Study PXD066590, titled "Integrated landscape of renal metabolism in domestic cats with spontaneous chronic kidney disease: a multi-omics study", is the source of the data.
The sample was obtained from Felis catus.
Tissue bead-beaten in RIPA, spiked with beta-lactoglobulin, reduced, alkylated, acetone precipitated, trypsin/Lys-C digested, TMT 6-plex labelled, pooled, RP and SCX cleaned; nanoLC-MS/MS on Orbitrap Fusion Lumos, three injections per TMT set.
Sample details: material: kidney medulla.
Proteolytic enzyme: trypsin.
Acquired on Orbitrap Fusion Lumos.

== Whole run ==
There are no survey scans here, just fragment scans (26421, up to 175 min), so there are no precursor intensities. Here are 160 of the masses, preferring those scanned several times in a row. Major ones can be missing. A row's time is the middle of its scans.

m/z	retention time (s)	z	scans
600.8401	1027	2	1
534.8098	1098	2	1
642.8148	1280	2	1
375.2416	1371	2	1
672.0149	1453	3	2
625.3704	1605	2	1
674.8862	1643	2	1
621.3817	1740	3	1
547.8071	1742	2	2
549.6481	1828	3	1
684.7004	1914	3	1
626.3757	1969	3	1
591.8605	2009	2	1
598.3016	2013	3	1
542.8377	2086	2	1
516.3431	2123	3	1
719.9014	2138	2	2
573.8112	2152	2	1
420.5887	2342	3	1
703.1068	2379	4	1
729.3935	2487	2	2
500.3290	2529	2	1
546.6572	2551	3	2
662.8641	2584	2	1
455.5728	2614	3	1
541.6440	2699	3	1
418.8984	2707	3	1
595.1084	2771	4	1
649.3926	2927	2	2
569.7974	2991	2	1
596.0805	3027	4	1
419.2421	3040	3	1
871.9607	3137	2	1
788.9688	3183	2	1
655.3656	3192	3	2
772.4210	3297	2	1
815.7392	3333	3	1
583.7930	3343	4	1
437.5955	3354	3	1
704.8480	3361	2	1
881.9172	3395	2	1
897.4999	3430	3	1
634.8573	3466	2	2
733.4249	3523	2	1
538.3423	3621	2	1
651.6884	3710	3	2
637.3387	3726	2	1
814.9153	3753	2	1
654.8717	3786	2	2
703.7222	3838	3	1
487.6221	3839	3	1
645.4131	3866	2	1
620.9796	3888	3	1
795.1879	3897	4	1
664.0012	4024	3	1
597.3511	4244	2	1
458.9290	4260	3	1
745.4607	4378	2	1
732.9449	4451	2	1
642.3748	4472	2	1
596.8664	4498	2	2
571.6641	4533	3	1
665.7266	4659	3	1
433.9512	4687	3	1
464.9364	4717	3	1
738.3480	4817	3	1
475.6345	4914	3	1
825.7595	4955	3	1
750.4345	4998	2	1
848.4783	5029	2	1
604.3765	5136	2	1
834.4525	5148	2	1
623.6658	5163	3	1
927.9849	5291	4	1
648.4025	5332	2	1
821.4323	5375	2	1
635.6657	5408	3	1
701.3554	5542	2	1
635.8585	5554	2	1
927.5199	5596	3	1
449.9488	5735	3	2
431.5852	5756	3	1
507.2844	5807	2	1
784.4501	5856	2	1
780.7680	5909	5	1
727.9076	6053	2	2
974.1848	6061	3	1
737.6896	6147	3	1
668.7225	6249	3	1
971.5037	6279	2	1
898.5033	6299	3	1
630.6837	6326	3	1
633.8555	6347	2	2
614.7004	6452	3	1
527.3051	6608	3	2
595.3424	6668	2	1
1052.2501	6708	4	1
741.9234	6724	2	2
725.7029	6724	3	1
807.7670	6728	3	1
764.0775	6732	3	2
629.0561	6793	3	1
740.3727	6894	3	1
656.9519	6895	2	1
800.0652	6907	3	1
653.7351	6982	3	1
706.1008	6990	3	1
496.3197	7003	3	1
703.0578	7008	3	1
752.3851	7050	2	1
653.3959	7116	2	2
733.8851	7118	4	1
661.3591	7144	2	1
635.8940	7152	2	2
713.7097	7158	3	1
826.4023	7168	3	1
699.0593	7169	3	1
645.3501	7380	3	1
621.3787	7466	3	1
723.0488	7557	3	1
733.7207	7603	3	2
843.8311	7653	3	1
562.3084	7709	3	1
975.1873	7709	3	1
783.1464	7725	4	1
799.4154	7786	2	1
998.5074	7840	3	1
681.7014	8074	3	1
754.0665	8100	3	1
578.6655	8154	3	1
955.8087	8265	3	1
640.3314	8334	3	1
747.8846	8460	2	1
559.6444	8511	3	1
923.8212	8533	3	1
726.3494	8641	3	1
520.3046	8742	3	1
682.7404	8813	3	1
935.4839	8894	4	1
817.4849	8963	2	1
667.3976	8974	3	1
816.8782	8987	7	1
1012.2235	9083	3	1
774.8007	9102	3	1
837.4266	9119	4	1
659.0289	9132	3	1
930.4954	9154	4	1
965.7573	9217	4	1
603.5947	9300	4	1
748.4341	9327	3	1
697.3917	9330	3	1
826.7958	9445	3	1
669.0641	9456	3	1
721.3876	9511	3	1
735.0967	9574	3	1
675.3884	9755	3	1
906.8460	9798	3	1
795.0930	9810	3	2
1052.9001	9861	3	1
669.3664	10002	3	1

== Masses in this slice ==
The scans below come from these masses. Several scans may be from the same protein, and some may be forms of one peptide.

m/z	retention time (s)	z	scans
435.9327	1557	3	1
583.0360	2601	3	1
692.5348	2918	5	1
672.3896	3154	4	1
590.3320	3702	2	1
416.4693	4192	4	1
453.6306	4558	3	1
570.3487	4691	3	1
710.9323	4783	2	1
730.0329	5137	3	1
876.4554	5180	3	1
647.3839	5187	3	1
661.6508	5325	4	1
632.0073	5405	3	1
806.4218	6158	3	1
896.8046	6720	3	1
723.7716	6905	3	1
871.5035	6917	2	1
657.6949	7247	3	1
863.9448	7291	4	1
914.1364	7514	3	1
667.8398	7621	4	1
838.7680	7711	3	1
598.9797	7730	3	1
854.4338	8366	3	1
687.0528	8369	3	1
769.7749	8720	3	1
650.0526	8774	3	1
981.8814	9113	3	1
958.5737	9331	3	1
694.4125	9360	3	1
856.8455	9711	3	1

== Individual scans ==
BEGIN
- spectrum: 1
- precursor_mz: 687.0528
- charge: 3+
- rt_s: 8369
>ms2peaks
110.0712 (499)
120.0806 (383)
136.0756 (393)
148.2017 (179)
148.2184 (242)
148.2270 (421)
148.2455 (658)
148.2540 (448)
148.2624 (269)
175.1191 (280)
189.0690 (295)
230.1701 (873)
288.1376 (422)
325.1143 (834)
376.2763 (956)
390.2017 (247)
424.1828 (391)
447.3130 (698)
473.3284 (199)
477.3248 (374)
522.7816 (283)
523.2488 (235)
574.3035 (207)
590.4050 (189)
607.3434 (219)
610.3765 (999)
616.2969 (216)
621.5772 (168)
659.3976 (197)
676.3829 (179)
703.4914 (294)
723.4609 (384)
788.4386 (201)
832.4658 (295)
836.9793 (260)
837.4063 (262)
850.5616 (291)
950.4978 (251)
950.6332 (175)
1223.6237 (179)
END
Marked peaks: 376.28 -> y1 +K[+229.1629], 447.31 -> y2 +A, 610.38 -> y3 +Y, 723.46 -> y4 +L, 836.98 -> y13++, 189.07 -> b2 +MG, 288.14 -> b3 +V, 136.08 -> immonium Y, 230.17 -> intact tag
Proposed sequence: MGVVPPGTQVEQLLYAK[+229.1629]
Estimated confidence: very high, 99%
Runners-up: n/a
From: Sidoreflexin (WBP1L, A0ABI7XDH8)

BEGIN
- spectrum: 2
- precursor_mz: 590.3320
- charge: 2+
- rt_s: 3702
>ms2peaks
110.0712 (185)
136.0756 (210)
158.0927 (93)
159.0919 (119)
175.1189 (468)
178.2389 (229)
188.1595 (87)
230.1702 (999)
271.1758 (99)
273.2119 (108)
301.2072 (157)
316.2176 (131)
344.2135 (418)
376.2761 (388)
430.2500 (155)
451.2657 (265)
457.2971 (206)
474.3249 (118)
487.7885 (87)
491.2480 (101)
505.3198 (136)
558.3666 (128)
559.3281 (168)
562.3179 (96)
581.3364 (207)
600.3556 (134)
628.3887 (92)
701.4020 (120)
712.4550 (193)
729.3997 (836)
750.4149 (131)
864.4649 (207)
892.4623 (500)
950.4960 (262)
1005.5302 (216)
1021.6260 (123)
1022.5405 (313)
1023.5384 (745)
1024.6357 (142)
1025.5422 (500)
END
Marked peaks: 175.12 -> y1 +R, 451.27 -> y3 +YI, 750.41 -> y6 +LGE, 301.21 -> b1 +[+229.1629]-A, 430.25 -> b2 +E, 600.36 -> b4 +LG, 729.40 -> b5 +E, 892.46 -> b6 +Y, 158.09 -> y1-NH3, 271.18 -> y2-NH3, 273.21 -> a1, 701.40 -> a5, 864.46 -> a6, 136.08 -> immonium Y, 230.17 -> intact tag
Proposed sequence: [+229.1629]-AELGEYIR
Estimated confidence: very high, 99%
Runners-up: n/a
From: AAA+ ATPase domain-containing protein (DYNC1H1, A0ABI7XU61)

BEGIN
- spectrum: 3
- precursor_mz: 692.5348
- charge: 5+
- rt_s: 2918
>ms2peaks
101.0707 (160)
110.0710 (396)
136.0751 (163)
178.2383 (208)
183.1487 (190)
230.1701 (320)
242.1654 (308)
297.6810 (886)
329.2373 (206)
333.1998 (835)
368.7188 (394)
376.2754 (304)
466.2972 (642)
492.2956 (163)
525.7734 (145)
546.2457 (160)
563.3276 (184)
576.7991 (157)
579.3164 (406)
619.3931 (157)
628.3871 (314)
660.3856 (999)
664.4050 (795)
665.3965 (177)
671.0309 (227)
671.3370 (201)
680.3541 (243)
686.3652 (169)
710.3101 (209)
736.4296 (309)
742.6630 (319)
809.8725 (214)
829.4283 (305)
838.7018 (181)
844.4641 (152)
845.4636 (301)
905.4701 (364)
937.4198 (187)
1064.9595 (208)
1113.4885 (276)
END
Marked peaks: 492.30 -> y4, 563.33 -> y5 +A, 829.43 -> y7 +HE, 1064.96 -> y18++, 710.31 -> y18+++, 1113.49 -> y19++ +P, 742.66 -> y19+++, 329.24 -> b1 +[+229.1629]-V, 466.30 -> b2 +H, 297.68 -> b3++ +Q, 665.40 -> b4 +A, 333.20 -> b4++, 736.43 -> b5 +A, 368.72 -> b5++, 101.07 -> immonium Q, 110.07 -> immonium H, 136.08 -> immonium Y, 230.17 -> intact tag
Proposed sequence: [+229.1629]-VHQAAPLSEAPHDDAHGNFQYDHEAFLGR
Estimated confidence: high, 90%
Runners-up: n/a
From: EF-hand domain-containing protein (RCN3, A0ABI7ZP81)

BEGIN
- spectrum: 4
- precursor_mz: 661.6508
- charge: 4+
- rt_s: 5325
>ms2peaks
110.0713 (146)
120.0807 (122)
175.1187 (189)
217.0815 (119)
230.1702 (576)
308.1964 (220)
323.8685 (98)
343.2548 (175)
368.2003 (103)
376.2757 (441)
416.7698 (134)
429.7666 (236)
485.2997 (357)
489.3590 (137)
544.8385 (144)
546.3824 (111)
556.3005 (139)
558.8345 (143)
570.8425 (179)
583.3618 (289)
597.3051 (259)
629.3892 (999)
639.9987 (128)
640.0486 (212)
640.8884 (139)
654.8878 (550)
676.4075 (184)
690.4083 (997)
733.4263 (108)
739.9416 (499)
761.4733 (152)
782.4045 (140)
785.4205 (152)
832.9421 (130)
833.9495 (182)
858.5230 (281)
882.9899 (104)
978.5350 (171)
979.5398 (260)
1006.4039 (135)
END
Marked peaks: 376.28 -> y1 +K[+229.1629], 489.36 -> y2 +L, 546.38 -> y3 +G, 761.47 -> y6 +AGS, 858.52 -> y7 +P, 429.77 -> y7++, 583.36 -> y10++ +PPL, 570.84 -> b7++, 654.89 -> b9++ +PA, 690.41 -> b10++ +A, 739.94 -> b11++ +V, 308.20 -> PPL internal, 230.17 -> intact tag
Proposed sequence: [+229.1629]-EK[+229.1629]PQAAGPAAVPPLPAGSGLK[+229.1629]
Estimated confidence: high, 90%
Runners-up: n/a
From: Craniofacial development protein 1 (CFDP1, A0ABI7VZS2)

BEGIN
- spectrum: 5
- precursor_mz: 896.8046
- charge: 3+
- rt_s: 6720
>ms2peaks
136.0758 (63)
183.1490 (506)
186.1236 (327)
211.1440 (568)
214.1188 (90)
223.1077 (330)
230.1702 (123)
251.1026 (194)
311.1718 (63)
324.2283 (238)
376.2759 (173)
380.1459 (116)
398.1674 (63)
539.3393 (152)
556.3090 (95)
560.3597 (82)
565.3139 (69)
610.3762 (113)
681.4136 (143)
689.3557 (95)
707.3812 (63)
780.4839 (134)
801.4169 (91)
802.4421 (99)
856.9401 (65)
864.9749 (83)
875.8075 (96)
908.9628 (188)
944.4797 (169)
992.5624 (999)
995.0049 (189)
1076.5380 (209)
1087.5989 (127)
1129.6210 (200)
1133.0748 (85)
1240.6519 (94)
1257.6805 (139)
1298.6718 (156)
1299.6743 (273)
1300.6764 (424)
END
Marked peaks: no assignments
Proposed sequence: no reliable match

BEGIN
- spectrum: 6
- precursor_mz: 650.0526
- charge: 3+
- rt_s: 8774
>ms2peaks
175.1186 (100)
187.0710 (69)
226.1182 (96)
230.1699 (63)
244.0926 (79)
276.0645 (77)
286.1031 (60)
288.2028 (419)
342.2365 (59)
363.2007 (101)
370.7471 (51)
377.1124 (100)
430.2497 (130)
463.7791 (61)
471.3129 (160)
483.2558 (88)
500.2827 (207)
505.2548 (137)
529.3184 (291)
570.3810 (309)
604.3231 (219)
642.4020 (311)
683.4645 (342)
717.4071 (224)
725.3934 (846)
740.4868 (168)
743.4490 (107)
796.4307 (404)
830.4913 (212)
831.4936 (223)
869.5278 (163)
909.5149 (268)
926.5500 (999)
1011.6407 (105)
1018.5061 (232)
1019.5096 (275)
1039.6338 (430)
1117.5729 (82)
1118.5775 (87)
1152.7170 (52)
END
Marked peaks: 175.12 -> y1 +R, 288.20 -> y2 +L, 500.28 -> y4 +PD, 725.39 -> y6 +PQ, 363.20 -> y6++, 796.43 -> y7 +A, 909.51 -> y8 +L, 471.31 -> b2 +[+229.1629]-LQ, 570.38 -> b3 +V, 683.46 -> b4 +L, 740.49 -> b5 +G, 869.53 -> b6 +E, 926.55 -> b7 +G, 1039.63 -> b8 +L, 1152.72 -> b9 +L, 483.26 -> y4-NH3, 1011.64 -> a8, 187.07 -> GE internal, 226.12 -> PQ internal, 244.09 -> GEG internal, 230.17 -> intact tag
Proposed sequence: [+229.1629]-LQVLGEGLLAPQPDLR
Estimated confidence: very high, 99%
Runners-up: n/a
From: LRRCT domain-containing protein (LRG1, A0ABI8ARC5)
Another precursor seems to contribute: [+229.1629]-AEVITC[+57.0215]DVLLVC[+57.0215]IGR/3 at m/z 649.69, with 430.25 -> b2, 505.25 -> y4, 529.32 -> b3, 604.32 -> y5, 642.40 -> b4, 717.41 -> y6, 743.45 -> b5, 830.49 -> y7, 1018.51 -> b7, 1117.57 -> b8

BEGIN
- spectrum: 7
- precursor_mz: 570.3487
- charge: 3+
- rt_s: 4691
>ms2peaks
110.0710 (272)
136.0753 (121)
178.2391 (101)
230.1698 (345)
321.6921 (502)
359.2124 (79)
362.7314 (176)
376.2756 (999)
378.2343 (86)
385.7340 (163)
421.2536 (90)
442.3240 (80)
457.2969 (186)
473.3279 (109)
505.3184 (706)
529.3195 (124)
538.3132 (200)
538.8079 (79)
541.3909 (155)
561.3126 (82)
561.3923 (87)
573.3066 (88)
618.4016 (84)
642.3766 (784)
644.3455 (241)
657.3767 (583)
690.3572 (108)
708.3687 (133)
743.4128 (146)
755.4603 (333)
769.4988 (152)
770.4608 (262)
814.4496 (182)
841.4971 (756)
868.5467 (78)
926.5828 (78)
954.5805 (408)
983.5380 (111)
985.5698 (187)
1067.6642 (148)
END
Marked peaks: 376.28 -> y1 +K[+229.1629], 505.32 -> y2 +E, 642.38 -> y3 +H, 321.69 -> y3++, 755.46 -> y4 +I, 378.23 -> y4++, 868.55 -> y5 +I, 529.32 -> b3 +[+229.1629]-LGE, 657.38 -> b4 +Q, 770.46 -> b5 +I, 841.50 -> b6 +A, 954.58 -> b7 +I, 1067.66 -> b8 +I, 926.58 -> a7, 110.07 -> immonium H, 230.17 -> intact tag
Proposed sequence: [+229.1629]-LGEQIAIIHEK[+229.1629]
Estimated confidence: very high, 99%
Runners-up: n/a
From: Utrophin (UTRN, A0ABI7X2K6)

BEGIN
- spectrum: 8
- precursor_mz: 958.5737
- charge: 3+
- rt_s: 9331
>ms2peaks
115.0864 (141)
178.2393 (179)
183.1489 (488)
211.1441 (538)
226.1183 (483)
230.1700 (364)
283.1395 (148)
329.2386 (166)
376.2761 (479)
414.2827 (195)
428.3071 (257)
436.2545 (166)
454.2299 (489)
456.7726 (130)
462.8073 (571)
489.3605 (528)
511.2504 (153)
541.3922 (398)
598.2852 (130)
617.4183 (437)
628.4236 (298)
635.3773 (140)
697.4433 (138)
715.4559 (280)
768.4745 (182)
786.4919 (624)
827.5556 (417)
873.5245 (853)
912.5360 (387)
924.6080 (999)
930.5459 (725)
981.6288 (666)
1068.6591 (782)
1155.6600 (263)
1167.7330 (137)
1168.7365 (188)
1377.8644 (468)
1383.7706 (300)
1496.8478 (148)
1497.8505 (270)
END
Marked peaks: 376.28 -> y1 +K[+229.1629], 489.36 -> y2 +L, 617.42 -> y3 +Q, 827.56 -> y5 +PL, 414.28 -> y5++, 924.61 -> y6 +P, 462.81 -> y6++, 981.63 -> y7 +G, 1068.66 -> y8 +S, 1167.73 -> y9 +V, 1377.86 -> y11 +PL, 329.24 -> b1 +[+229.1629]-V, 428.31 -> b2 +V, 541.39 -> b3 +L, 628.42 -> b4 +S, 715.46 -> b5 +S, 786.49 -> b6 +A, 873.52 -> b7 +S, 930.55 -> b8 +G, 1155.66 -> b10 +PQ, 1383.77 -> b12 +LD, 1496.85 -> b13 +L, 697.44 -> b5-H2O, 768.47 -> b6-H2O, 912.54 -> b8-H2O, 183.15 -> LP-CO internal, 211.14 -> LP internal, 226.12 -> PQ internal, 283.14 -> GPQ internal, 436.25 -> PPLQ internal, 454.23 -> PQLD internal, 230.17 -> intact tag, 1168.74 -> y9 isotope
Proposed sequence: [+229.1629]-VVLSSASGPQLDLPLVSGPPLQLK[+229.1629]
Estimated confidence: very high, 99%
Runners-up: n/a
From: Sex hormone-binding globulin (SHBG, A0ABI8A7Z9)

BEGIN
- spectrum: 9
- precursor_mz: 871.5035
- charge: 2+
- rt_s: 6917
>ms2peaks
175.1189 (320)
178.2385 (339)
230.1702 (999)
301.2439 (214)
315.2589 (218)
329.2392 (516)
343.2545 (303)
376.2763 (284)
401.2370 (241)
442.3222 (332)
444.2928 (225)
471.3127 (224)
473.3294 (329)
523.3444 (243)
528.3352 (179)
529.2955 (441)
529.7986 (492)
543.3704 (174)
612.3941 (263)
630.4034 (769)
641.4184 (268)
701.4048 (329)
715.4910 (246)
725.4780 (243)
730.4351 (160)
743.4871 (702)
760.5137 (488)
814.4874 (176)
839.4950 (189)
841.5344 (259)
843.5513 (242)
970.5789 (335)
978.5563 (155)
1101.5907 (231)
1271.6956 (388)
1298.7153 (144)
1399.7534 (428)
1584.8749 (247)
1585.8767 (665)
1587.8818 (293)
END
Marked peaks: 175.12 -> y1 +R, 444.29 -> y4 +AVV, 1101.59 -> y10, 1271.70 -> y12 +GL, 1399.75 -> y13 +Q, 343.25 -> b1 +[+229.1629]-I, 471.31 -> b2 +Q, 528.34 -> b3 +G, 641.42 -> b4 +L, 841.53 -> b6 +TV, 970.58 -> b7 +E, 1298.72 -> b10 +QAE, 315.26 -> a1, 230.17 -> intact tag
Proposed sequence: [+229.1629]-IQGLTVEQAEAVVR
Estimated confidence: very high, 99%
Runners-up: n/a
From: AAA+ ATPase domain-containing protein (DYNC1H1, A0ABI7XU61)

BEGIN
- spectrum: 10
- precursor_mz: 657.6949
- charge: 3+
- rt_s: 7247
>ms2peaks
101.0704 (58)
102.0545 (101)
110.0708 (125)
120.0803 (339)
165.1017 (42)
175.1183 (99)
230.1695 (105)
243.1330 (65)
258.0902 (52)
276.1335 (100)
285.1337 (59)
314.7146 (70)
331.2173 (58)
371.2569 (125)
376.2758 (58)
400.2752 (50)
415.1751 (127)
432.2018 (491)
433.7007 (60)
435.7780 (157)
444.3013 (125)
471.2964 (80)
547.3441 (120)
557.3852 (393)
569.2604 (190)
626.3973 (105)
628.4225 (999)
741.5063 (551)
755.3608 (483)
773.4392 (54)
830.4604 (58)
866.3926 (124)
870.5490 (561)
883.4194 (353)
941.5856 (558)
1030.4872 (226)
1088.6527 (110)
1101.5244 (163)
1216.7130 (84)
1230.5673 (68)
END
Marked peaks: 175.12 -> y1 +R, 432.20 -> y3 +PC[+57.0215], 569.26 -> y4 +H, 285.13 -> y4++, 755.36 -> y6 +VS, 883.42 -> y7 +Q, 1030.49 -> y8 +F, 1101.52 -> y9 +A, 1230.57 -> y10 +E, 331.22 -> b1 +[+229.1629]-T, 444.30 -> b2 +L, 557.39 -> b3 +L, 628.42 -> b4 +A, 741.51 -> b5 +L, 870.55 -> b6 +E, 941.59 -> b7 +A, 1088.65 -> b8 +F, 1216.71 -> b9 +Q, 415.18 -> y3-NH3, 866.39 -> y7-NH3, 433.70 -> y7-NH3++, 243.13 -> LE internal, 258.09 -> PC[+57.0215] internal, 276.13 -> FQ internal, 101.07 -> immonium Q, 102.05 -> immonium E, 110.07 -> immonium H, 120.08 -> immonium F, 230.17 -> intact tag
Proposed sequence: [+229.1629]-TLLALEAFQVSHPC[+57.0215]R
Estimated confidence: very high, 99%
Runners-up: n/a
From: maleylacetoacetate isomerase (GSTZ1, A0ABI7ZNH4)

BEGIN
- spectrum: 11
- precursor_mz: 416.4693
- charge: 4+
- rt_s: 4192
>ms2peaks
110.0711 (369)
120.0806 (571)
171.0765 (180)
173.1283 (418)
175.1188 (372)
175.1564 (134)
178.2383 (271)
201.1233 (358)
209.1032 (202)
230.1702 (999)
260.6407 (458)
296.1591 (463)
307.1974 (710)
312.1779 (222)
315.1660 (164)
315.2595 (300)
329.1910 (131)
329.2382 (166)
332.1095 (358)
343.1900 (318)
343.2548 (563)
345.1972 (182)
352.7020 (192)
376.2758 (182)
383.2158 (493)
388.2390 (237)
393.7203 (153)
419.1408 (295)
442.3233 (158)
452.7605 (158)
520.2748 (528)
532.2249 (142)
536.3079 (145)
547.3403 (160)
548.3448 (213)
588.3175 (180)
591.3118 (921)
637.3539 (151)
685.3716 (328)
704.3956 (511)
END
Marked peaks: no assignments
Proposed sequence: no reliable match

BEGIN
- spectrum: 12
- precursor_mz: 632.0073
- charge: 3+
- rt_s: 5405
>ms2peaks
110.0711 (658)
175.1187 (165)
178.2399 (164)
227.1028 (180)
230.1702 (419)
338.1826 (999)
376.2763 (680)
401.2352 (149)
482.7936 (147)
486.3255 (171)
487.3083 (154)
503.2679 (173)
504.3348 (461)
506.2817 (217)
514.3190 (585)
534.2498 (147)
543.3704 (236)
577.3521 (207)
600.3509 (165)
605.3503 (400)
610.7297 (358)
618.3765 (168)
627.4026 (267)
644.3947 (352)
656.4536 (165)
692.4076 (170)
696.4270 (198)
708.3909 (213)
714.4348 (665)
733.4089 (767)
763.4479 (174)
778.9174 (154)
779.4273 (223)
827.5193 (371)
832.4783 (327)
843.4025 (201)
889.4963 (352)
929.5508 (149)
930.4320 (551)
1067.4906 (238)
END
Marked peaks: 175.12 -> y1 +R, 338.18 -> y2 +Y, 843.40 -> y6, 930.43 -> y7 +S, 1067.49 -> y8 +H, 534.25 -> y8++, 401.24 -> b2 +[+229.1629]-GN, 514.32 -> b3 +L, 627.40 -> b4 +I, 714.43 -> b5 +S, 827.52 -> b6 +I, 482.79 -> b7++ +H, 778.92 -> b12++, 696.43 -> b5-H2O, 486.33 -> a3, 110.07 -> immonium H, 230.17 -> intact tag
Proposed sequence: [+229.1629]-GNLISIHSYNLDYR
Estimated confidence: very high, 99%
Runners-up: n/a
From: C-type lectin domain-containing protein (PRG3, A0ABI7Y8M1)

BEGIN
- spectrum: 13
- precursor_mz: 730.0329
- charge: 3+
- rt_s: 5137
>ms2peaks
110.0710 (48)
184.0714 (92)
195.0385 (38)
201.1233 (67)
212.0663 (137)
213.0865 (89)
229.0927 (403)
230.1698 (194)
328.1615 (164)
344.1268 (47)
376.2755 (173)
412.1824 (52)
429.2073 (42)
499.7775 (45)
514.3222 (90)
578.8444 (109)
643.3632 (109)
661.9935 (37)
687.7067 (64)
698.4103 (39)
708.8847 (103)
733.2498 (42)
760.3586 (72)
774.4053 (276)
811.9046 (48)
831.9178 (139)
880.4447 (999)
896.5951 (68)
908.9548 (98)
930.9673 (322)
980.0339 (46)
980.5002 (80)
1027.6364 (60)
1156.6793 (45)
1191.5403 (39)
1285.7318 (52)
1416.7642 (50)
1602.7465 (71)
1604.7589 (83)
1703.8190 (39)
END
Marked peaks: 376.28 -> y1 +K[+229.1629], 896.60 -> y3 +YK[+229.1629], 1027.64 -> y4 +M, 514.32 -> y4++, 1156.68 -> y5 +E, 578.84 -> y5++, 1285.73 -> y6 +E, 643.36 -> y6++, 1416.76 -> y7 +M, 708.88 -> y7++, 774.41 -> y8++ +M, 831.92 -> y9++ +D, 880.44 -> y10++ +P, 930.97 -> y11++ +T, 980.50 -> y12++ +V, 229.09 -> b2 +NN, 328.16 -> b3 +V, 429.21 -> b4 +T, 212.07 -> b2-NH3, 412.18 -> b4-NH3, 201.12 -> VT internal, 213.09 -> PD internal, 344.13 -> PDM internal, 733.25 -> PDMMEE internal, 230.17 -> intact tag
Proposed sequence: NNVTPDMMEEMYK[+229.1629]K[+229.1629]
Estimated confidence: very high, 99%
Runners-up: n/a
From: Large ribosomal subunit protein uL18 (RPL5, A0ABI7XNL3)

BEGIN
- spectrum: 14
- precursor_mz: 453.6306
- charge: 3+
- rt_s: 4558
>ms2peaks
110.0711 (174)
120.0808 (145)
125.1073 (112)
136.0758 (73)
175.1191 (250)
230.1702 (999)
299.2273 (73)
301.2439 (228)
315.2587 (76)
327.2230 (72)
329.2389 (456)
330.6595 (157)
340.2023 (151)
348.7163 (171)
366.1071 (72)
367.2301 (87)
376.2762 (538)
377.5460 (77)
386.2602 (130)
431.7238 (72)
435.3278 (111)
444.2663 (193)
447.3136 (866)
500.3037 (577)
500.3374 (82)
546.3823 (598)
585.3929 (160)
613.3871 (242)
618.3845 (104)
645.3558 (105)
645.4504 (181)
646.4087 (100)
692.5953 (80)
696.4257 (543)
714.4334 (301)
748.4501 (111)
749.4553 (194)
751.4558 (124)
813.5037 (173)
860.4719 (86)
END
Marked peaks: 376.28 -> y1 +K[+229.1629], 447.31 -> y2 +A, 546.38 -> y3 +V, 645.45 -> y4 +V, 329.24 -> b1 +[+229.1629]-V, 386.26 -> b2 +G, 500.30 -> b3 +N, 613.39 -> b4 +L, 714.43 -> b5 +T, 813.50 -> b6 +V, 696.43 -> b5-H2O, 301.24 -> a1, 585.39 -> a4, 230.17 -> intact tag
Proposed sequence: [+229.1629]-VGNLTVVAK[+229.1629]
Estimated confidence: very high, 99%
Runners-up: n/a
From: Aspartate aminotransferase (GOT1, A0ABI7YEG4)

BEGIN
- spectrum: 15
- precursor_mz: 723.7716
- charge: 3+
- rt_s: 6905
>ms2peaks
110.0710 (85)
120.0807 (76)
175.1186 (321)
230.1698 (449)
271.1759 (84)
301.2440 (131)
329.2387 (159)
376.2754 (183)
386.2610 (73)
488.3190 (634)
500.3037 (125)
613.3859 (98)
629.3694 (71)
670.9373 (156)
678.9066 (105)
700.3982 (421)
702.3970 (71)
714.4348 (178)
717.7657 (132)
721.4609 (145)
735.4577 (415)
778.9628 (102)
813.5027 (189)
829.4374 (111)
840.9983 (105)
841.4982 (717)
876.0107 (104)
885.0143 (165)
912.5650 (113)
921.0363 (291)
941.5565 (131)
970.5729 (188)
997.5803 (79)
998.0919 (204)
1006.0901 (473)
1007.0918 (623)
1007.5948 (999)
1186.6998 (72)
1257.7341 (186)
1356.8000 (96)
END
Compared with scan 14, this peptide measures about 810.42 Da heavier. Recurring here: scan 14's b1, b2, b3, b4, b5 and b6. Shifted by that mass: scan 14's y1 to 1186.70 (y8 here), y2 to 1257.73 (y9 here), y3 to 1356.80 (y10 here).
Marked peaks: 175.12 -> y1 +R, 488.32 -> y4 +SIL, 700.40 -> y6 +PD, 829.44 -> y7 +E, 1186.70 -> y8 +K[+229.1629], 1257.73 -> y9 +A, 629.37 -> y9++, 1356.80 -> y10 +V, 678.91 -> y10++, 778.96 -> y12++ +TV, 921.04 -> y15++ +GNL, 329.24 -> b1 +[+229.1629]-V, 386.26 -> b2 +G, 500.30 -> b3 +N, 613.39 -> b4 +L, 714.43 -> b5 +T, 813.50 -> b6 +V, 912.57 -> b7 +V, 670.94 -> b9++ +AK[+229.1629], 735.46 -> b10++ +E, 841.50 -> b12++ +PD, 885.01 -> b13++ +S, 941.56 -> b14++ +I, 998.09 -> b15++ +L, 271.18 -> y2-NH3, 876.01 -> b13-H2O++, 301.24 -> a1, 717.77 -> p-H2O+++, 230.17 -> intact tag
Proposed sequence: [+229.1629]-VGNLTVVAK[+229.1629]EPDSILR
Estimated confidence: very high, 99%
Runners-up: n/a
From: Aspartate aminotransferase (GOT1, A0ABI7YEG4)

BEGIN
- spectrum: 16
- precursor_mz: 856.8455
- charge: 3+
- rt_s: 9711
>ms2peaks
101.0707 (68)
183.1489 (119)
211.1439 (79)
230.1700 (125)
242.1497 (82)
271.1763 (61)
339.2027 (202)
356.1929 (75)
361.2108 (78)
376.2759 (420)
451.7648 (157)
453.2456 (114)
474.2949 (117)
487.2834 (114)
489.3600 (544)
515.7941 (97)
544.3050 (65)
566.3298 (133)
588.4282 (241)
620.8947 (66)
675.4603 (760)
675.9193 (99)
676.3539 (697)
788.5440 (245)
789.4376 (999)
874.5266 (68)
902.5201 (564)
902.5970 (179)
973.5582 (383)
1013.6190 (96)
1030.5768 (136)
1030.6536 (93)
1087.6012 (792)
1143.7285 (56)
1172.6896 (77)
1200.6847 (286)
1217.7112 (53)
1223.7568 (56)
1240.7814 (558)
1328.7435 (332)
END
Marked peaks: 376.28 -> y1 +K[+229.1629], 489.36 -> y2 +L, 588.43 -> y3 +V, 675.46 -> y4 +S, 788.54 -> y5 +L, 1030.65 -> y7 +QN, 1143.73 -> y8 +L, 1240.78 -> y9 +P, 620.89 -> y9++, 361.21 -> b1 +[+229.1629]-M, 474.29 -> b2 +I, 676.35 -> b4 +SD, 789.44 -> b5 +L, 902.52 -> b6 +I, 973.56 -> b7 +A, 1030.58 -> b8 +G, 1087.60 -> b9 +G, 1200.68 -> b10 +I, 1328.74 -> b11 +Q, 1013.62 -> y7-NH3, 1223.76 -> y9-NH3, 675.92 -> y10-H2O++, 874.53 -> a6, 1172.69 -> a10, 183.15 -> PL-CO internal, 211.14 -> PL internal, 242.15 -> IQ internal, 339.20 -> IQP internal, 356.19 -> LQN internal, 453.25 -> PLQN internal, 566.33 -> PLQNL internal, 101.07 -> immonium Q, 230.17 -> intact tag
Proposed sequence: [+229.1629]-MISDLIAGGIQPLQNLSVLK[+229.1629]
Estimated confidence: very high, 99%
Runners-up: n/a
From: maleylacetoacetate isomerase (GSTZ1, A0ABI7ZNH4)

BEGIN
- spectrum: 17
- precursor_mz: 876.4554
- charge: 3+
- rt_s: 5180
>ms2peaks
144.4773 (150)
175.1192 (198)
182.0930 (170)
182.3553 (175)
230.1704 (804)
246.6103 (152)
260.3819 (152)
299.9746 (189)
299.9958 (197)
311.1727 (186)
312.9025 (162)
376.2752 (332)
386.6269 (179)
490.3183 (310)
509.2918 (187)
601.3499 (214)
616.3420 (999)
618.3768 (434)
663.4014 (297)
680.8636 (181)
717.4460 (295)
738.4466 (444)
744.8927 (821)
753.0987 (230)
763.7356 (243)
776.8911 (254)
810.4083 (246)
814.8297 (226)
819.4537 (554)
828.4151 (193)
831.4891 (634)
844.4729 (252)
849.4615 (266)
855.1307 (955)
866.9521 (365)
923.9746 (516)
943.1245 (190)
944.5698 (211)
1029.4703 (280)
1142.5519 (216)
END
Marked peaks: no assignments
Proposed sequence: not identified

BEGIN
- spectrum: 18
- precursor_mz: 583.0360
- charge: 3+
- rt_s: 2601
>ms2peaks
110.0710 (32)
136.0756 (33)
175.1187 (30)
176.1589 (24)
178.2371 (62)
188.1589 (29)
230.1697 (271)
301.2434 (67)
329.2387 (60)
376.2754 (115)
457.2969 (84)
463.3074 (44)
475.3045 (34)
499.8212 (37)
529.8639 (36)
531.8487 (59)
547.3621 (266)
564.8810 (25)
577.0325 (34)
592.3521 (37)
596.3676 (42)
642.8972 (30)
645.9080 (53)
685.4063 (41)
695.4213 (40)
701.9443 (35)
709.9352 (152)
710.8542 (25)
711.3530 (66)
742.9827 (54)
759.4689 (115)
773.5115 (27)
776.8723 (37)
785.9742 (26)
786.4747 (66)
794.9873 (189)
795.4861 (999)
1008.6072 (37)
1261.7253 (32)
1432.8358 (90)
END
Marked peaks: 376.28 -> y1 +K[+229.1629], 463.31 -> y2 +S, 592.35 -> y3 +E, 475.30 -> y4++ +K[+229.1629], 531.85 -> y5++ +L, 596.37 -> y6++ +E, 645.91 -> y7++ +V, 709.94 -> y8++ +Q, 329.24 -> b1 +[+229.1629]-V, 457.30 -> b2 +Q, 685.41 -> b4 +VE, 642.90 -> b7++ +LK[+229.1629]E, 301.24 -> a1, 577.03 -> p-H2O+++, 230.17 -> intact tag
Proposed sequence: [+229.1629]-VQVELK[+229.1629]ESK[+229.1629]
Estimated confidence: very high, 99%
Runners-up: n/a
From: Lipopolysaccharide-binding protein (LBP, A0ABI8A2Q5)

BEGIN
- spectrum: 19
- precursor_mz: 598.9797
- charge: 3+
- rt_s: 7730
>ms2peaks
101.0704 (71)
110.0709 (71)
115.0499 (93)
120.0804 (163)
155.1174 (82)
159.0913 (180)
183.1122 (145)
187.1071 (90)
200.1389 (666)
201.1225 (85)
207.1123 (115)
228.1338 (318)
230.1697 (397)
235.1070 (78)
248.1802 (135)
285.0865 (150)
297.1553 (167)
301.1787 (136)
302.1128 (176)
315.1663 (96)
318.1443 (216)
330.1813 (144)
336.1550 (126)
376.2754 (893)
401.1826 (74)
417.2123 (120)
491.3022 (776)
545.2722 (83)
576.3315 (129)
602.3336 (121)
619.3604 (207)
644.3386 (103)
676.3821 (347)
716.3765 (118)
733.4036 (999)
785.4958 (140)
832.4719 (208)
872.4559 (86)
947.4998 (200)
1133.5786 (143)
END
Marked peaks: 376.28 -> y1 +K[+229.1629], 491.30 -> y2 +D, 619.36 -> y3 +Q, 676.38 -> y4 +G, 733.40 -> y5 +G, 832.47 -> y6 +V, 947.50 -> y7 +D, 1133.58 -> y8 +W, 228.13 -> b2 +NI, 315.17 -> b3 +S, 602.33 -> y3-NH3, 301.18 -> y3-H2O++, 330.18 -> y4-NH3++, 716.38 -> y5-NH3, 297.16 -> b3-H2O, 545.27 -> b5-H2O, 644.34 -> b6-H2O, 200.14 -> a2, 115.05 -> GG internal, 183.11 -> IS-H2O internal, 201.12 -> IS internal, 207.11 -> SF-CO internal, 235.11 -> SF internal, 302.11 -> WD internal, 318.14 -> SFT-H2O internal, 336.16 -> SFT internal, 401.18 -> VWD internal, 101.07 -> immonium Q, 120.08 -> immonium F, 159.09 -> immonium W, 230.17 -> intact tag
Proposed sequence: NISFTVWDVGGQDK[+229.1629]
Estimated confidence: very high, 99%
Runners-up: n/a
From: ADP ribosylation factor 1 (ARF3, A0ABI7ZS83)

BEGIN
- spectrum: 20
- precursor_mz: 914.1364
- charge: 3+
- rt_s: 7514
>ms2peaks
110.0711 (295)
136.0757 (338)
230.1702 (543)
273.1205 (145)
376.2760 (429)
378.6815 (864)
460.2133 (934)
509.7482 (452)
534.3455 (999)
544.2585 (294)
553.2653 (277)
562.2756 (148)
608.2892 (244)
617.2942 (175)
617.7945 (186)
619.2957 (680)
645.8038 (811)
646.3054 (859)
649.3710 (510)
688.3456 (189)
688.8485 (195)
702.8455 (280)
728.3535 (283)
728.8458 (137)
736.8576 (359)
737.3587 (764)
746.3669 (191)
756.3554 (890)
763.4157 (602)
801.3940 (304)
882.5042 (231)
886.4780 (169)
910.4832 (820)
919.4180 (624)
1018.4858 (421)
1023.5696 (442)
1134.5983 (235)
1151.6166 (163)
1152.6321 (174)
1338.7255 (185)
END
Marked peaks: 376.28 -> y1 +K[+229.1629], 534.35 -> y3 +GT, 649.37 -> y4 +D, 763.42 -> y5 +N, 910.48 -> y6 +F, 1023.57 -> y7 +L, 1151.62 -> y8 +Q, 619.30 -> b3 +[+229.1629]-EME, 756.36 -> b4 +H, 378.68 -> b4++, 919.42 -> b5 +Y, 460.21 -> b5++, 1018.49 -> b6 +V, 509.75 -> b6++, 553.27 -> b7++ +S, 617.29 -> b8++ +Q, 645.80 -> b9++ +G, 1134.60 -> y8-NH3, 544.26 -> b7-H2O++, 608.29 -> b8-H2O++, 736.86 -> b11-H2O++, 273.12 -> SQG internal, 110.07 -> immonium H, 136.08 -> immonium Y, 230.17 -> intact tag, 617.79 -> b8++ isotope, 646.31 -> b9++ isotope
Proposed sequence: [+229.1629]-EMEHYVSQGLSVQLFNDGTK[+229.1629]
Estimated confidence: very high, 99%
Runners-up: n/a
From: Phosphoacetylglucosamine mutase (PGM3, A0ABI7XB34)

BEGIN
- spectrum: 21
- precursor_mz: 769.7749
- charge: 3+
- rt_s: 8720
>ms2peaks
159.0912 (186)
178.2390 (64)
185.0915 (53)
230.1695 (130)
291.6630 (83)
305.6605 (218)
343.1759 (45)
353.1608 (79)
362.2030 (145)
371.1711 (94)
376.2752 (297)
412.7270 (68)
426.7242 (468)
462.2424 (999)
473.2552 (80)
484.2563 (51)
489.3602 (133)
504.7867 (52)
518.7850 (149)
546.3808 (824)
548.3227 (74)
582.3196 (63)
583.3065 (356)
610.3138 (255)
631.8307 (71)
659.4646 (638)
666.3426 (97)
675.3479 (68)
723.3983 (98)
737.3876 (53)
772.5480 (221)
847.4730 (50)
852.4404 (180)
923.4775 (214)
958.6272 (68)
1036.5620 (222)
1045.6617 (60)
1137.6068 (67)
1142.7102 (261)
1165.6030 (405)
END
Marked peaks: 376.28 -> y1 +K[+229.1629], 489.36 -> y2 +L, 546.38 -> y3 +G, 659.46 -> y4 +L, 772.55 -> y5 +L, 958.63 -> y6 +W, 1045.66 -> y7 +S, 1142.71 -> y8 +P, 473.26 -> b2 +[+229.1629]-EN, 610.31 -> b3 +H, 305.66 -> b3++, 723.40 -> b4 +L, 362.20 -> b4++, 852.44 -> b5 +E, 426.72 -> b5++, 923.48 -> b6 +A, 462.24 -> b6++, 1036.56 -> b7 +L, 518.79 -> b7++, 1165.60 -> b8 +E, 583.31 -> b8++, 631.83 -> b9++ +P, 675.35 -> b10++ +S, 666.34 -> b10-H2O++, 582.32 -> a3, 1137.61 -> a8, 185.09 -> PS internal, 353.16 -> PSW-H2O internal, 371.17 -> PSW internal, 484.26 -> PSWL internal, 159.09 -> immonium W, 230.17 -> intact tag
Proposed sequence: [+229.1629]-ENHLEALEPSWLLGLK[+229.1629]
Estimated confidence: very high, 99%
Runners-up: n/a
From: LRRCT domain-containing protein (LRG1, A0ABI8ARC5)

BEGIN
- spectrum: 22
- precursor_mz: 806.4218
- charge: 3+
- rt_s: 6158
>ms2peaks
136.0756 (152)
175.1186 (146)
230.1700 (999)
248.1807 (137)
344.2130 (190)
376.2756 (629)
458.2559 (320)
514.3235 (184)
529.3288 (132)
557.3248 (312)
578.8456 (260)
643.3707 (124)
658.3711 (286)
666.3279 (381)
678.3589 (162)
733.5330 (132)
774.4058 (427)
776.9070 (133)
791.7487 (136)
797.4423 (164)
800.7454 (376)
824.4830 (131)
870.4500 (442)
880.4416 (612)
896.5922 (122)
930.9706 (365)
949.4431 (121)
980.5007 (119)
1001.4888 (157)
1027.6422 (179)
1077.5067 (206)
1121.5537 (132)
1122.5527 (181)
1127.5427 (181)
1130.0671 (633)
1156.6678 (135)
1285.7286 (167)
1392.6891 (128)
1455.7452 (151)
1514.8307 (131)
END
Relative to scan 13, this peptide measures about 229.17 Da heavier. Shared peaks include scan 13's y5, y5++, y6, y6++, y8++, y10++, y11++ and y12++. Shifted by that mass: that scan's b2 to 458.26, b3 to 557.32, b4 to 658.37.
Marked peaks: 376.28 -> y1 +K[+229.1629], 733.53 -> y2 +K[+229.1629], 896.59 -> y3 +Y, 1027.64 -> y4 +M, 514.32 -> y4++, 1156.67 -> y5 +E, 578.85 -> y5++, 1285.73 -> y6 +E, 643.37 -> y6++, 774.41 -> y8++ +MM, 880.44 -> y10++ +PD, 930.97 -> y11++ +T, 980.50 -> y12++ +V, 344.21 -> b1 +[+229.1629]-N, 458.26 -> b2 +N, 557.32 -> b3 +V, 658.37 -> b4 +T, 870.45 -> b6 +PD, 1001.49 -> b7 +M, 529.33 -> a3, 800.75 -> p-NH3+++, 136.08 -> immonium Y, 230.17 -> intact tag
Proposed sequence: [+229.1629]-NNVTPDMMEEMYK[+229.1629]K[+229.1629]
Estimated confidence: very high, 99%
Runners-up: n/a
From: Large ribosomal subunit protein uL18 (RPL5, A0ABI7XNL3)

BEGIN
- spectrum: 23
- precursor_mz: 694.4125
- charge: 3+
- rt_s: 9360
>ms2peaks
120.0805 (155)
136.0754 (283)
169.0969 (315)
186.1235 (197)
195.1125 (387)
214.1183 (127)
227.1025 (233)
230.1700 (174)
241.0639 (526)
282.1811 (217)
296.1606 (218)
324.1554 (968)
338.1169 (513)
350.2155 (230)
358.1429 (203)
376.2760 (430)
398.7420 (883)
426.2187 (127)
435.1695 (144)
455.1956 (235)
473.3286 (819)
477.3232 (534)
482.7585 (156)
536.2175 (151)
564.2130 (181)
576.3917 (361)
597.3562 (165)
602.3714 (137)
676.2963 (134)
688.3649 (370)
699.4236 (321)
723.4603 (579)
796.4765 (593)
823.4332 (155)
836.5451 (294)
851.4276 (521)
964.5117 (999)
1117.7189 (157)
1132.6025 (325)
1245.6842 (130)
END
Marked peaks: 376.28 -> y1 +K[+229.1629], 477.32 -> y2 +T, 576.39 -> y3 +V, 723.46 -> y4 +F, 836.55 -> y5 +I, 1117.72 -> y8 +PAI, 688.36 -> b4, 851.43 -> b5 +Y, 964.51 -> b6 +L, 1132.60 -> b8 +PA, 1245.68 -> b9 +I, 823.43 -> a5, 282.18 -> LPA internal, 120.08 -> immonium F, 136.08 -> immonium Y, 230.17 -> intact tag
Proposed sequence: [+229.1629]-ALNC[+57.0215]YLPAIIFVTK[+229.1629]
Estimated confidence: very high, 99%
Runners-up: n/a
From: C-C motif chemokine (CCL16, A0ABI7YZ07)

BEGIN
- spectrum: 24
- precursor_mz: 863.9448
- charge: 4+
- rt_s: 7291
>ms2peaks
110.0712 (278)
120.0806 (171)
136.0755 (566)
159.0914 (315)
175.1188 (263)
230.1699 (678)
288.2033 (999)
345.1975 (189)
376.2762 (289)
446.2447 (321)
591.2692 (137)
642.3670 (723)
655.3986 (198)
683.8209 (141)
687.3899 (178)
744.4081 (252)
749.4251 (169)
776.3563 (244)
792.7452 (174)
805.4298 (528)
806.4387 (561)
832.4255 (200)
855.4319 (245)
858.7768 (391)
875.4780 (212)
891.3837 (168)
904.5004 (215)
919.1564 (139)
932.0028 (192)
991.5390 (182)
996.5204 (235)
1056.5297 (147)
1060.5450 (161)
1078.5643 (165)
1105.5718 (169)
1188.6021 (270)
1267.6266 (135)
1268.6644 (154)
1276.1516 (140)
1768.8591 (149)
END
Marked peaks: 175.12 -> y1 +R, 288.20 -> y2 +I, 345.20 -> b1 +[+229.1629]-D, 446.24 -> b2 +T, 642.37 -> b4 +PV, 805.43 -> b5 +Y, 904.50 -> b6 +V, 991.54 -> b7 +S, 1078.56 -> b8 +S, 1060.55 -> b8-H2O, 110.07 -> immonium H, 120.08 -> immonium F, 136.08 -> immonium Y, 159.09 -> immonium W, 230.17 -> intact tag
Proposed sequence: [+229.1629]-DTPVYVSSPTWENHNGVFSAAGFK[+229.1629]DIR
Estimated confidence: high, 90%
Runners-up: n/a
From: Aspartate aminotransferase (GOT1, A0ABI7YEG4)

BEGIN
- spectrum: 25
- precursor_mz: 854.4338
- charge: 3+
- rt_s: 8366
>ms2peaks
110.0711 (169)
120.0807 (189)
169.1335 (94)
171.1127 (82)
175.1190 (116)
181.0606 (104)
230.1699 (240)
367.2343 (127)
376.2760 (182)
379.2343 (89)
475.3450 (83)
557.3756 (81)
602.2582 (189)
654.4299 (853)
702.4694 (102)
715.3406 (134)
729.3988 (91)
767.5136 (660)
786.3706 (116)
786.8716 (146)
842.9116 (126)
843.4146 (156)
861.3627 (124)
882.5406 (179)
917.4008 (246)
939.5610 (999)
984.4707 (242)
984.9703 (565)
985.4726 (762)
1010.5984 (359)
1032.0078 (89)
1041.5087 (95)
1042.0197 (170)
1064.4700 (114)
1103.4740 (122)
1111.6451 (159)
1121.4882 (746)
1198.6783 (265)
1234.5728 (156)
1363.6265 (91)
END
Marked peaks: no assignments
Proposed sequence: unknown

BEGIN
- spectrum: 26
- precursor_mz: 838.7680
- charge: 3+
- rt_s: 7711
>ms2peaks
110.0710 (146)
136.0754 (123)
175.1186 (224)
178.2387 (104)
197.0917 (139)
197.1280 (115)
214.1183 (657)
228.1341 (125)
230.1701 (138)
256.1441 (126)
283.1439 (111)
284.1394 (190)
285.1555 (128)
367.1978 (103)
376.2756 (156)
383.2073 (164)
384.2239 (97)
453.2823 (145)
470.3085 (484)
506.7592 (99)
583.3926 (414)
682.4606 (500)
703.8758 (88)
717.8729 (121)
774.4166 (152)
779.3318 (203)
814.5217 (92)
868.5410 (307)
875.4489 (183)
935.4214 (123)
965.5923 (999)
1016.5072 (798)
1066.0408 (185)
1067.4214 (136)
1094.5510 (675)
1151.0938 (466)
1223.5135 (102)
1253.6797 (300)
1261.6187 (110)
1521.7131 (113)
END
Marked peaks: 175.12 -> y1 +R, 470.31 -> y4 +PVV, 583.39 -> y5 +L, 682.46 -> y6 +V, 868.54 -> y7 +W, 965.59 -> y8 +P, 1253.68 -> y10 +C[+57.0215]Q, 1016.51 -> y17++, 1066.04 -> y18++ +V, 1094.55 -> y19++ +G, 1151.09 -> y20++ +L, 214.12 -> b2 +VN, 384.22 -> b4 +LG, 774.42 -> b8, 1261.62 -> b12, 453.28 -> y4-NH3, 197.09 -> b2-NH3, 367.20 -> b4-NH3, 197.13 -> PV internal, 228.13 -> NL internal, 256.14 -> PW-CO internal, 284.14 -> PW internal, 285.16 -> NLG internal, 383.21 -> PWV internal, 136.08 -> immonium Y
Proposed sequence: VNLGVGAYRTDDC[+57.0215]QPWVLPVVR
Estimated confidence: very high, 99%
Runners-up: n/a
From: Aspartate aminotransferase (GOT1, A0ABI7YEG4)

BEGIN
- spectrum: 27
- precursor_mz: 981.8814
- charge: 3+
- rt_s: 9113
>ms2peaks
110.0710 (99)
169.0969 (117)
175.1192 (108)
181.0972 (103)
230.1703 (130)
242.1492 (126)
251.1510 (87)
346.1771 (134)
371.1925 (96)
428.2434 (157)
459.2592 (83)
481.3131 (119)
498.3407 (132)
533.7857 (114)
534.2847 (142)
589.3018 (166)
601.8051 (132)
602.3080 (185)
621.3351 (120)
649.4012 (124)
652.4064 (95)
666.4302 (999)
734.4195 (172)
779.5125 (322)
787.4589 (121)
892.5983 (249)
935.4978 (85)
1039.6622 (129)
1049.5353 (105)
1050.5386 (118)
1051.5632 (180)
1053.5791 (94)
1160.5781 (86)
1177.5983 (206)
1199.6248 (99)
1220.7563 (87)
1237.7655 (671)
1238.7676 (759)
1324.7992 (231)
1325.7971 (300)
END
Marked peaks: 175.12 -> y1 +R, 498.34 -> y4 +PLL, 666.43 -> y6 +PA, 779.51 -> y7 +L, 892.60 -> y8 +L, 1039.66 -> y9 +F, 1237.77 -> y11 +PT, 1324.80 -> y12 +S, 242.15 -> b2 +LQ, 371.19 -> b3 +E, 621.34 -> b5 +LH, 734.42 -> b6 +L, 935.50 -> b8 +SN, 1049.54 -> b9 +N, 1177.60 -> b10 +Q, 589.30 -> b10++, 481.31 -> y4-NH3, 649.40 -> y6-NH3, 1053.58 -> y19-NH3++, 1160.58 -> b10-NH3, 169.10 -> PA internal, 251.15 -> LH internal, 346.18 -> PTF internal, 459.26 -> PTFL internal, 110.07 -> immonium H, 1050.54 -> b9 isotope, 1238.77 -> y11 isotope, 1325.80 -> y12 isotope
Proposed sequence: LQELHLSNNQLESLSPTFLLPAPLLR
Estimated confidence: very high, 99%
Runners-up: n/a
From: LRRCT domain-containing protein (LRG1, A0ABI8ARC5)

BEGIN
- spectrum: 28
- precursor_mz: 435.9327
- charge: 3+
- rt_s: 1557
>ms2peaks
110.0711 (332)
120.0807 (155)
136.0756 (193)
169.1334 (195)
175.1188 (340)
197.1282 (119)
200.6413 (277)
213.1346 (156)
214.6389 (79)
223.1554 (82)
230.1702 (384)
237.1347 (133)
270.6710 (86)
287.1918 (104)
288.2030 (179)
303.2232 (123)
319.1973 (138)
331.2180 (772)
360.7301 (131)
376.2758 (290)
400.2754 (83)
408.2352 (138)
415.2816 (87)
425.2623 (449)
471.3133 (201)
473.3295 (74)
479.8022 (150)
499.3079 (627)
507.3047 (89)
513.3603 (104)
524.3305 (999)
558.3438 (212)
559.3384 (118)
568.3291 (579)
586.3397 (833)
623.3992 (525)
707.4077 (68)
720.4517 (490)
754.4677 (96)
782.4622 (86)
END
Marked peaks: 175.12 -> y1 +R, 288.20 -> y2 +I, 425.26 -> y3 +H, 213.13 -> y3++, 524.33 -> y4 +V, 623.40 -> y5 +V, 720.45 -> y6 +P, 360.73 -> y6++, 331.22 -> b1 +[+229.1629]-T, 499.31 -> b3 +PA, 586.34 -> b4 +S, 782.46 -> b6 +PV, 408.24 -> y3-NH3, 507.30 -> y4-NH3, 568.33 -> b4-H2O, 303.22 -> a1, 400.28 -> a2, 471.31 -> a3, 558.34 -> a4, 754.47 -> a6, 169.13 -> PV-CO internal, 197.13 -> PV internal, 237.13 -> VH internal, 110.07 -> immonium H, 230.17 -> intact tag
Proposed sequence: [+229.1629]-TPASPVVHIR
Estimated confidence: very high, 99%
Runners-up: n/a
From: RRM domain-containing protein (HNRNPL, A0ABI8AAC1)

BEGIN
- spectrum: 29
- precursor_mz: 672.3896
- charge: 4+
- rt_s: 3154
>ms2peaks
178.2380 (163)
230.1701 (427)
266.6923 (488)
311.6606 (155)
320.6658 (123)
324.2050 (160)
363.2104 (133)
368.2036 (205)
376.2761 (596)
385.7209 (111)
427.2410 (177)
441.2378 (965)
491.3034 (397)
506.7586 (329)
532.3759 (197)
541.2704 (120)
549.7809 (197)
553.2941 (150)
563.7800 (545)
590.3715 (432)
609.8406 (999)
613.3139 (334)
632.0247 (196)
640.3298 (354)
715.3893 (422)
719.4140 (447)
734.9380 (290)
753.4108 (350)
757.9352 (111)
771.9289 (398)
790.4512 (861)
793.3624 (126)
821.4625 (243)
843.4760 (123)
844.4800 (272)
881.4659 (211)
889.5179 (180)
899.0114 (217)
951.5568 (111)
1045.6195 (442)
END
Marked peaks: 532.38 -> y2 +K[+229.1629]R, 266.69 -> y2++, 324.21 -> y3++ +D, 1045.62 -> y7, 734.94 -> y11++, 609.84 -> b8++, 715.39 -> b10++ +PN, 771.93 -> b11++ +L, 821.46 -> b12++ +V, 230.17 -> intact tag
Proposed sequence: [+229.1629]-AASGTK[+229.1629]EDPNLVPSITDK[+229.1629]R
Estimated confidence: high, 90%
Runners-up: n/a
From: Cytochrome c oxidase subunit 5B, mitochondrial (COX5B, A0ABI7XDT4) (or a close relative)

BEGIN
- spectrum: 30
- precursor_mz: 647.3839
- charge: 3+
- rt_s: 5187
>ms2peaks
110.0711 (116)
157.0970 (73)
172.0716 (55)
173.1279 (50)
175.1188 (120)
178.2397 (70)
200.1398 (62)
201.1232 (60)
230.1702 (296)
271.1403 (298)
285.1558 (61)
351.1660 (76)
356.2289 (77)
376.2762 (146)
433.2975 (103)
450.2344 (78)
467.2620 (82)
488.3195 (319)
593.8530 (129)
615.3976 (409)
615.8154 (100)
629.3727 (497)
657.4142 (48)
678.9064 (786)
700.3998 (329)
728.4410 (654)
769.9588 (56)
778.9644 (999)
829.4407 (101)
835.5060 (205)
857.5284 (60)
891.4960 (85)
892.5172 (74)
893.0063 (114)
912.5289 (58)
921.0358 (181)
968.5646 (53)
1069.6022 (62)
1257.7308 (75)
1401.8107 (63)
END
Relative to scan 15, this peptide measures about 229.16 Da lighter. The peaks in common include that scan's y4, y6, y7, y9, y9++, y10++, y12++ and y15++. Shifted by that mass: that scan's b2 to 157.10, b3 to 271.14.
Marked peaks: 175.12 -> y1 +R, 488.32 -> y4 +SIL, 700.40 -> y6 +PD, 829.44 -> y7 +E, 593.85 -> y8++ +K[+229.1629], 1257.73 -> y9 +A, 629.37 -> y9++, 678.91 -> y10++ +V, 728.44 -> y11++ +V, 778.96 -> y12++ +T, 835.51 -> y13++ +L, 921.04 -> y15++ +GN, 157.10 -> b2 +VG, 271.14 -> b3 +N, 769.96 -> y12-H2O++, 912.53 -> y15-NH3++, 467.26 -> b5-H2O, 172.07 -> GN internal, 173.13 -> TV-CO internal, 201.12 -> TV internal, 285.16 -> GNL internal, 657.41 -> VAK[+229.1629]E internal, 230.17 -> intact tag
Proposed sequence: VGNLTVVAK[+229.1629]EPDSILR
Estimated confidence: very high, 99%
Runners-up: n/a
From: Aspartate aminotransferase (GOT1, A0ABI7YEG4)

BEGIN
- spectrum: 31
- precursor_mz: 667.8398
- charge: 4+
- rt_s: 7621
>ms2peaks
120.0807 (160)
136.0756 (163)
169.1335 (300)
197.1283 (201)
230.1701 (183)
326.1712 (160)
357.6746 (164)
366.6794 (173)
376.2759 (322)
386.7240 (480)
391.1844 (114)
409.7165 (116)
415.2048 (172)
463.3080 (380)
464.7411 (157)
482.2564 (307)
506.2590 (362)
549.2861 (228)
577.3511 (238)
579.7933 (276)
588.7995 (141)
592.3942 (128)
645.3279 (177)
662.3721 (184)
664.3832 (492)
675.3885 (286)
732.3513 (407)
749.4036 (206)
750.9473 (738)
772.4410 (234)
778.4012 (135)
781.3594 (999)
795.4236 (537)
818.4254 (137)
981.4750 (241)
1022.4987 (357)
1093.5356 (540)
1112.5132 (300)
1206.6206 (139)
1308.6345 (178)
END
Marked peaks: 781.36 -> y6, 391.18 -> y6++, 981.48 -> y8 +SL, 1112.51 -> y9 +M, 1308.63 -> y11 +PV, 482.26 -> b2 +[+229.1629]-DH, 645.33 -> b3 +Y, 732.35 -> b4 +S, 366.68 -> b4++, 415.20 -> b5++ +P, 464.74 -> b6++ +V, 588.80 -> b8++ +TF, 357.67 -> b4-H2O++, 506.26 -> b7-H2O++, 579.79 -> b8-H2O++, 169.13 -> PV-CO internal, 197.13 -> PV internal, 120.08 -> immonium F, 136.08 -> immonium Y, 230.17 -> intact tag
Proposed sequence: [+229.1629]-DHYSPVTFLAPVMSLPEEHNR
Estimated confidence: very high, 99%
Runners-up: n/a
From: Lipopolysaccharide-binding protein (LBP, A0ABI8A2Q5)

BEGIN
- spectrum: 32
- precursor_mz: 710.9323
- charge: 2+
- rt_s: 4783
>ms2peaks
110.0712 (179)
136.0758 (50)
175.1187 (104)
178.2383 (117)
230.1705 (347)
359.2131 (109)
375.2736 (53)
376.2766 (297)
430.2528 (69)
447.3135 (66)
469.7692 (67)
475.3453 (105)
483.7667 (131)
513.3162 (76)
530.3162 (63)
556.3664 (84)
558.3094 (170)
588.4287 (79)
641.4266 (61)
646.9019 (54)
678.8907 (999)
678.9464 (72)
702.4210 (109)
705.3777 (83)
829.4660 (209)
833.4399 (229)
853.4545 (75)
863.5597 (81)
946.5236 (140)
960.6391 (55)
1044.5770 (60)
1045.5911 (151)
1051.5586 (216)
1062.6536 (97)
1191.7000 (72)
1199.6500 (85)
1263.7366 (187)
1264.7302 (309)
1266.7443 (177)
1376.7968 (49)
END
Marked peaks: 376.28 -> y1 +K[+229.1629], 475.35 -> y2 +V, 588.43 -> y3 +L, 863.56 -> y5 +FQ, 1062.65 -> y7 +AQ, 359.21 -> b1 +[+229.1629]-E, 430.25 -> b2 +A, 558.31 -> b3 +Q, 705.38 -> b4 +F, 833.44 -> b5 +Q, 946.52 -> b6 +L, 1045.59 -> b7 +V, 530.32 -> a3, 702.42 -> p-NH3++, 230.17 -> intact tag
Proposed sequence: [+229.1629]-EAQFQLVK[+229.1629]
Estimated confidence: very high, 99%
Runners-up: n/a
From: DnaJ homolog subfamily C member 3 (DNAJC3, A0ABI7Y6E4)
Another precursor seems to contribute: [+229.1629]-NLVTGDHIPTPQDLPQR/3 at m/z 710.72, with 175.12 -> y1, 513.32 -> y4, 556.37 -> b3, 829.47 -> b6, 853.45 -> y7, 1051.56 -> y9

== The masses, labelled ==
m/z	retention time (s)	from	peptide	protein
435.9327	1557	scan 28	[+229.1629]-TPASPVVHIR	HNRNPL
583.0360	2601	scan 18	[+229.1629]-VQVELK[+229.1629]ESK[+229.1629]	LBP
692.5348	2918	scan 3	[+229.1629]-VHQAAPLSEAPHDDAHGNFQYDHEAFLGR	RCN3
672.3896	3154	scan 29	[+229.1629]-AASGTK[+229.1629]EDPNLVPSITDK[+229.1629]R	COX5B (or a close relative)
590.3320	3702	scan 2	[+229.1629]-AELGEYIR	DYNC1H1
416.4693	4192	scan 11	unknown	-
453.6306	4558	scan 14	[+229.1629]-VGNLTVVAK[+229.1629]	GOT1
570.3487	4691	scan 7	[+229.1629]-LGEQIAIIHEK[+229.1629]	UTRN
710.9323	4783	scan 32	[+229.1629]-EAQFQLVK[+229.1629]	DNAJC3
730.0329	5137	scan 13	NNVTPDMMEEMYK[+229.1629]K[+229.1629]	RPL5
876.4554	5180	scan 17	unknown	-
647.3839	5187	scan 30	VGNLTVVAK[+229.1629]EPDSILR	GOT1
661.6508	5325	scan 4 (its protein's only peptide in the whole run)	[+229.1629]-EK[+229.1629]PQAAGPAAVPPLPAGSGLK[+229.1629]	CFDP1 (rests on one peptide)
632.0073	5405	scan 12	[+229.1629]-GNLISIHSYNLDYR	PRG3
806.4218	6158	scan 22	[+229.1629]-NNVTPDMMEEMYK[+229.1629]K[+229.1629]	RPL5
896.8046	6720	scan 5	unknown	-
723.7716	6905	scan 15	[+229.1629]-VGNLTVVAK[+229.1629]EPDSILR	GOT1
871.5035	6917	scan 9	[+229.1629]-IQGLTVEQAEAVVR	DYNC1H1
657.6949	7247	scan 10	[+229.1629]-TLLALEAFQVSHPC[+57.0215]R	GSTZ1
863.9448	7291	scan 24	[+229.1629]-DTPVYVSSPTWENHNGVFSAAGFK[+229.1629]DIR	GOT1
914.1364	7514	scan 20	[+229.1629]-EMEHYVSQGLSVQLFNDGTK[+229.1629]	PGM3
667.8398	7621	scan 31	[+229.1629]-DHYSPVTFLAPVMSLPEEHNR	LBP
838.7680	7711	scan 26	VNLGVGAYRTDDC[+57.0215]QPWVLPVVR	GOT1
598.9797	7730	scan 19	NISFTVWDVGGQDK[+229.1629]	ARF3
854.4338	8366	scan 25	unknown	-
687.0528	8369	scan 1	MGVVPPGTQVEQLLYAK[+229.1629]	WBP1L
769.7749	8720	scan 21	[+229.1629]-ENHLEALEPSWLLGLK[+229.1629]	LRG1
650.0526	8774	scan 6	[+229.1629]-LQVLGEGLLAPQPDLR	LRG1
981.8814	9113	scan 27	LQELHLSNNQLESLSPTFLLPAPLLR	LRG1
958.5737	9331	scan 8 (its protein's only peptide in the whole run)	[+229.1629]-VVLSSASGPQLDLPLVSGPPLQLK[+229.1629]	SHBG (rests on one peptide)
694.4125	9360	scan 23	[+229.1629]-ALNC[+57.0215]YLPAIIFVTK[+229.1629]	CCL16
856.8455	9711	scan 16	[+229.1629]-MISDLIAGGIQPLQNLSVLK[+229.1629]	GSTZ1

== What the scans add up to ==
- Scans 2 and 9: 2 peptides of AAA+ ATPase domain-containing protein (DYNC1H1, A0ABI7XU61). These scans cover residues 2512-2519 and 3924-3937 of its 4447 residues.
- Scans 6, 21 and 27: 3 peptides of LRRCT domain-containing protein (LRG1, A0ABI8ARC5). These scans cover residues 168-193, 223-238 and 298-313 of its 420 residues.
- Scans 10 and 16: 2 peptides of maleylacetoacetate isomerase (GSTZ1, A0ABI7ZNH4). These scans cover residues 102-121 and 193-207 of its 217 residues.
- Scans 14, 15, 24, 26 and 30: 4 peptides of Aspartate aminotransferase (GOT1, A0ABI7YEG4). These scans cover residues 34-55, 131-157 and 268-283 of its 413 residues.
- Scans 18 and 31: 2 peptides of Lipopolysaccharide-binding protein (LBP, A0ABI8A2Q5). These scans cover residues 271-291 and 423-431 of its 497 residues.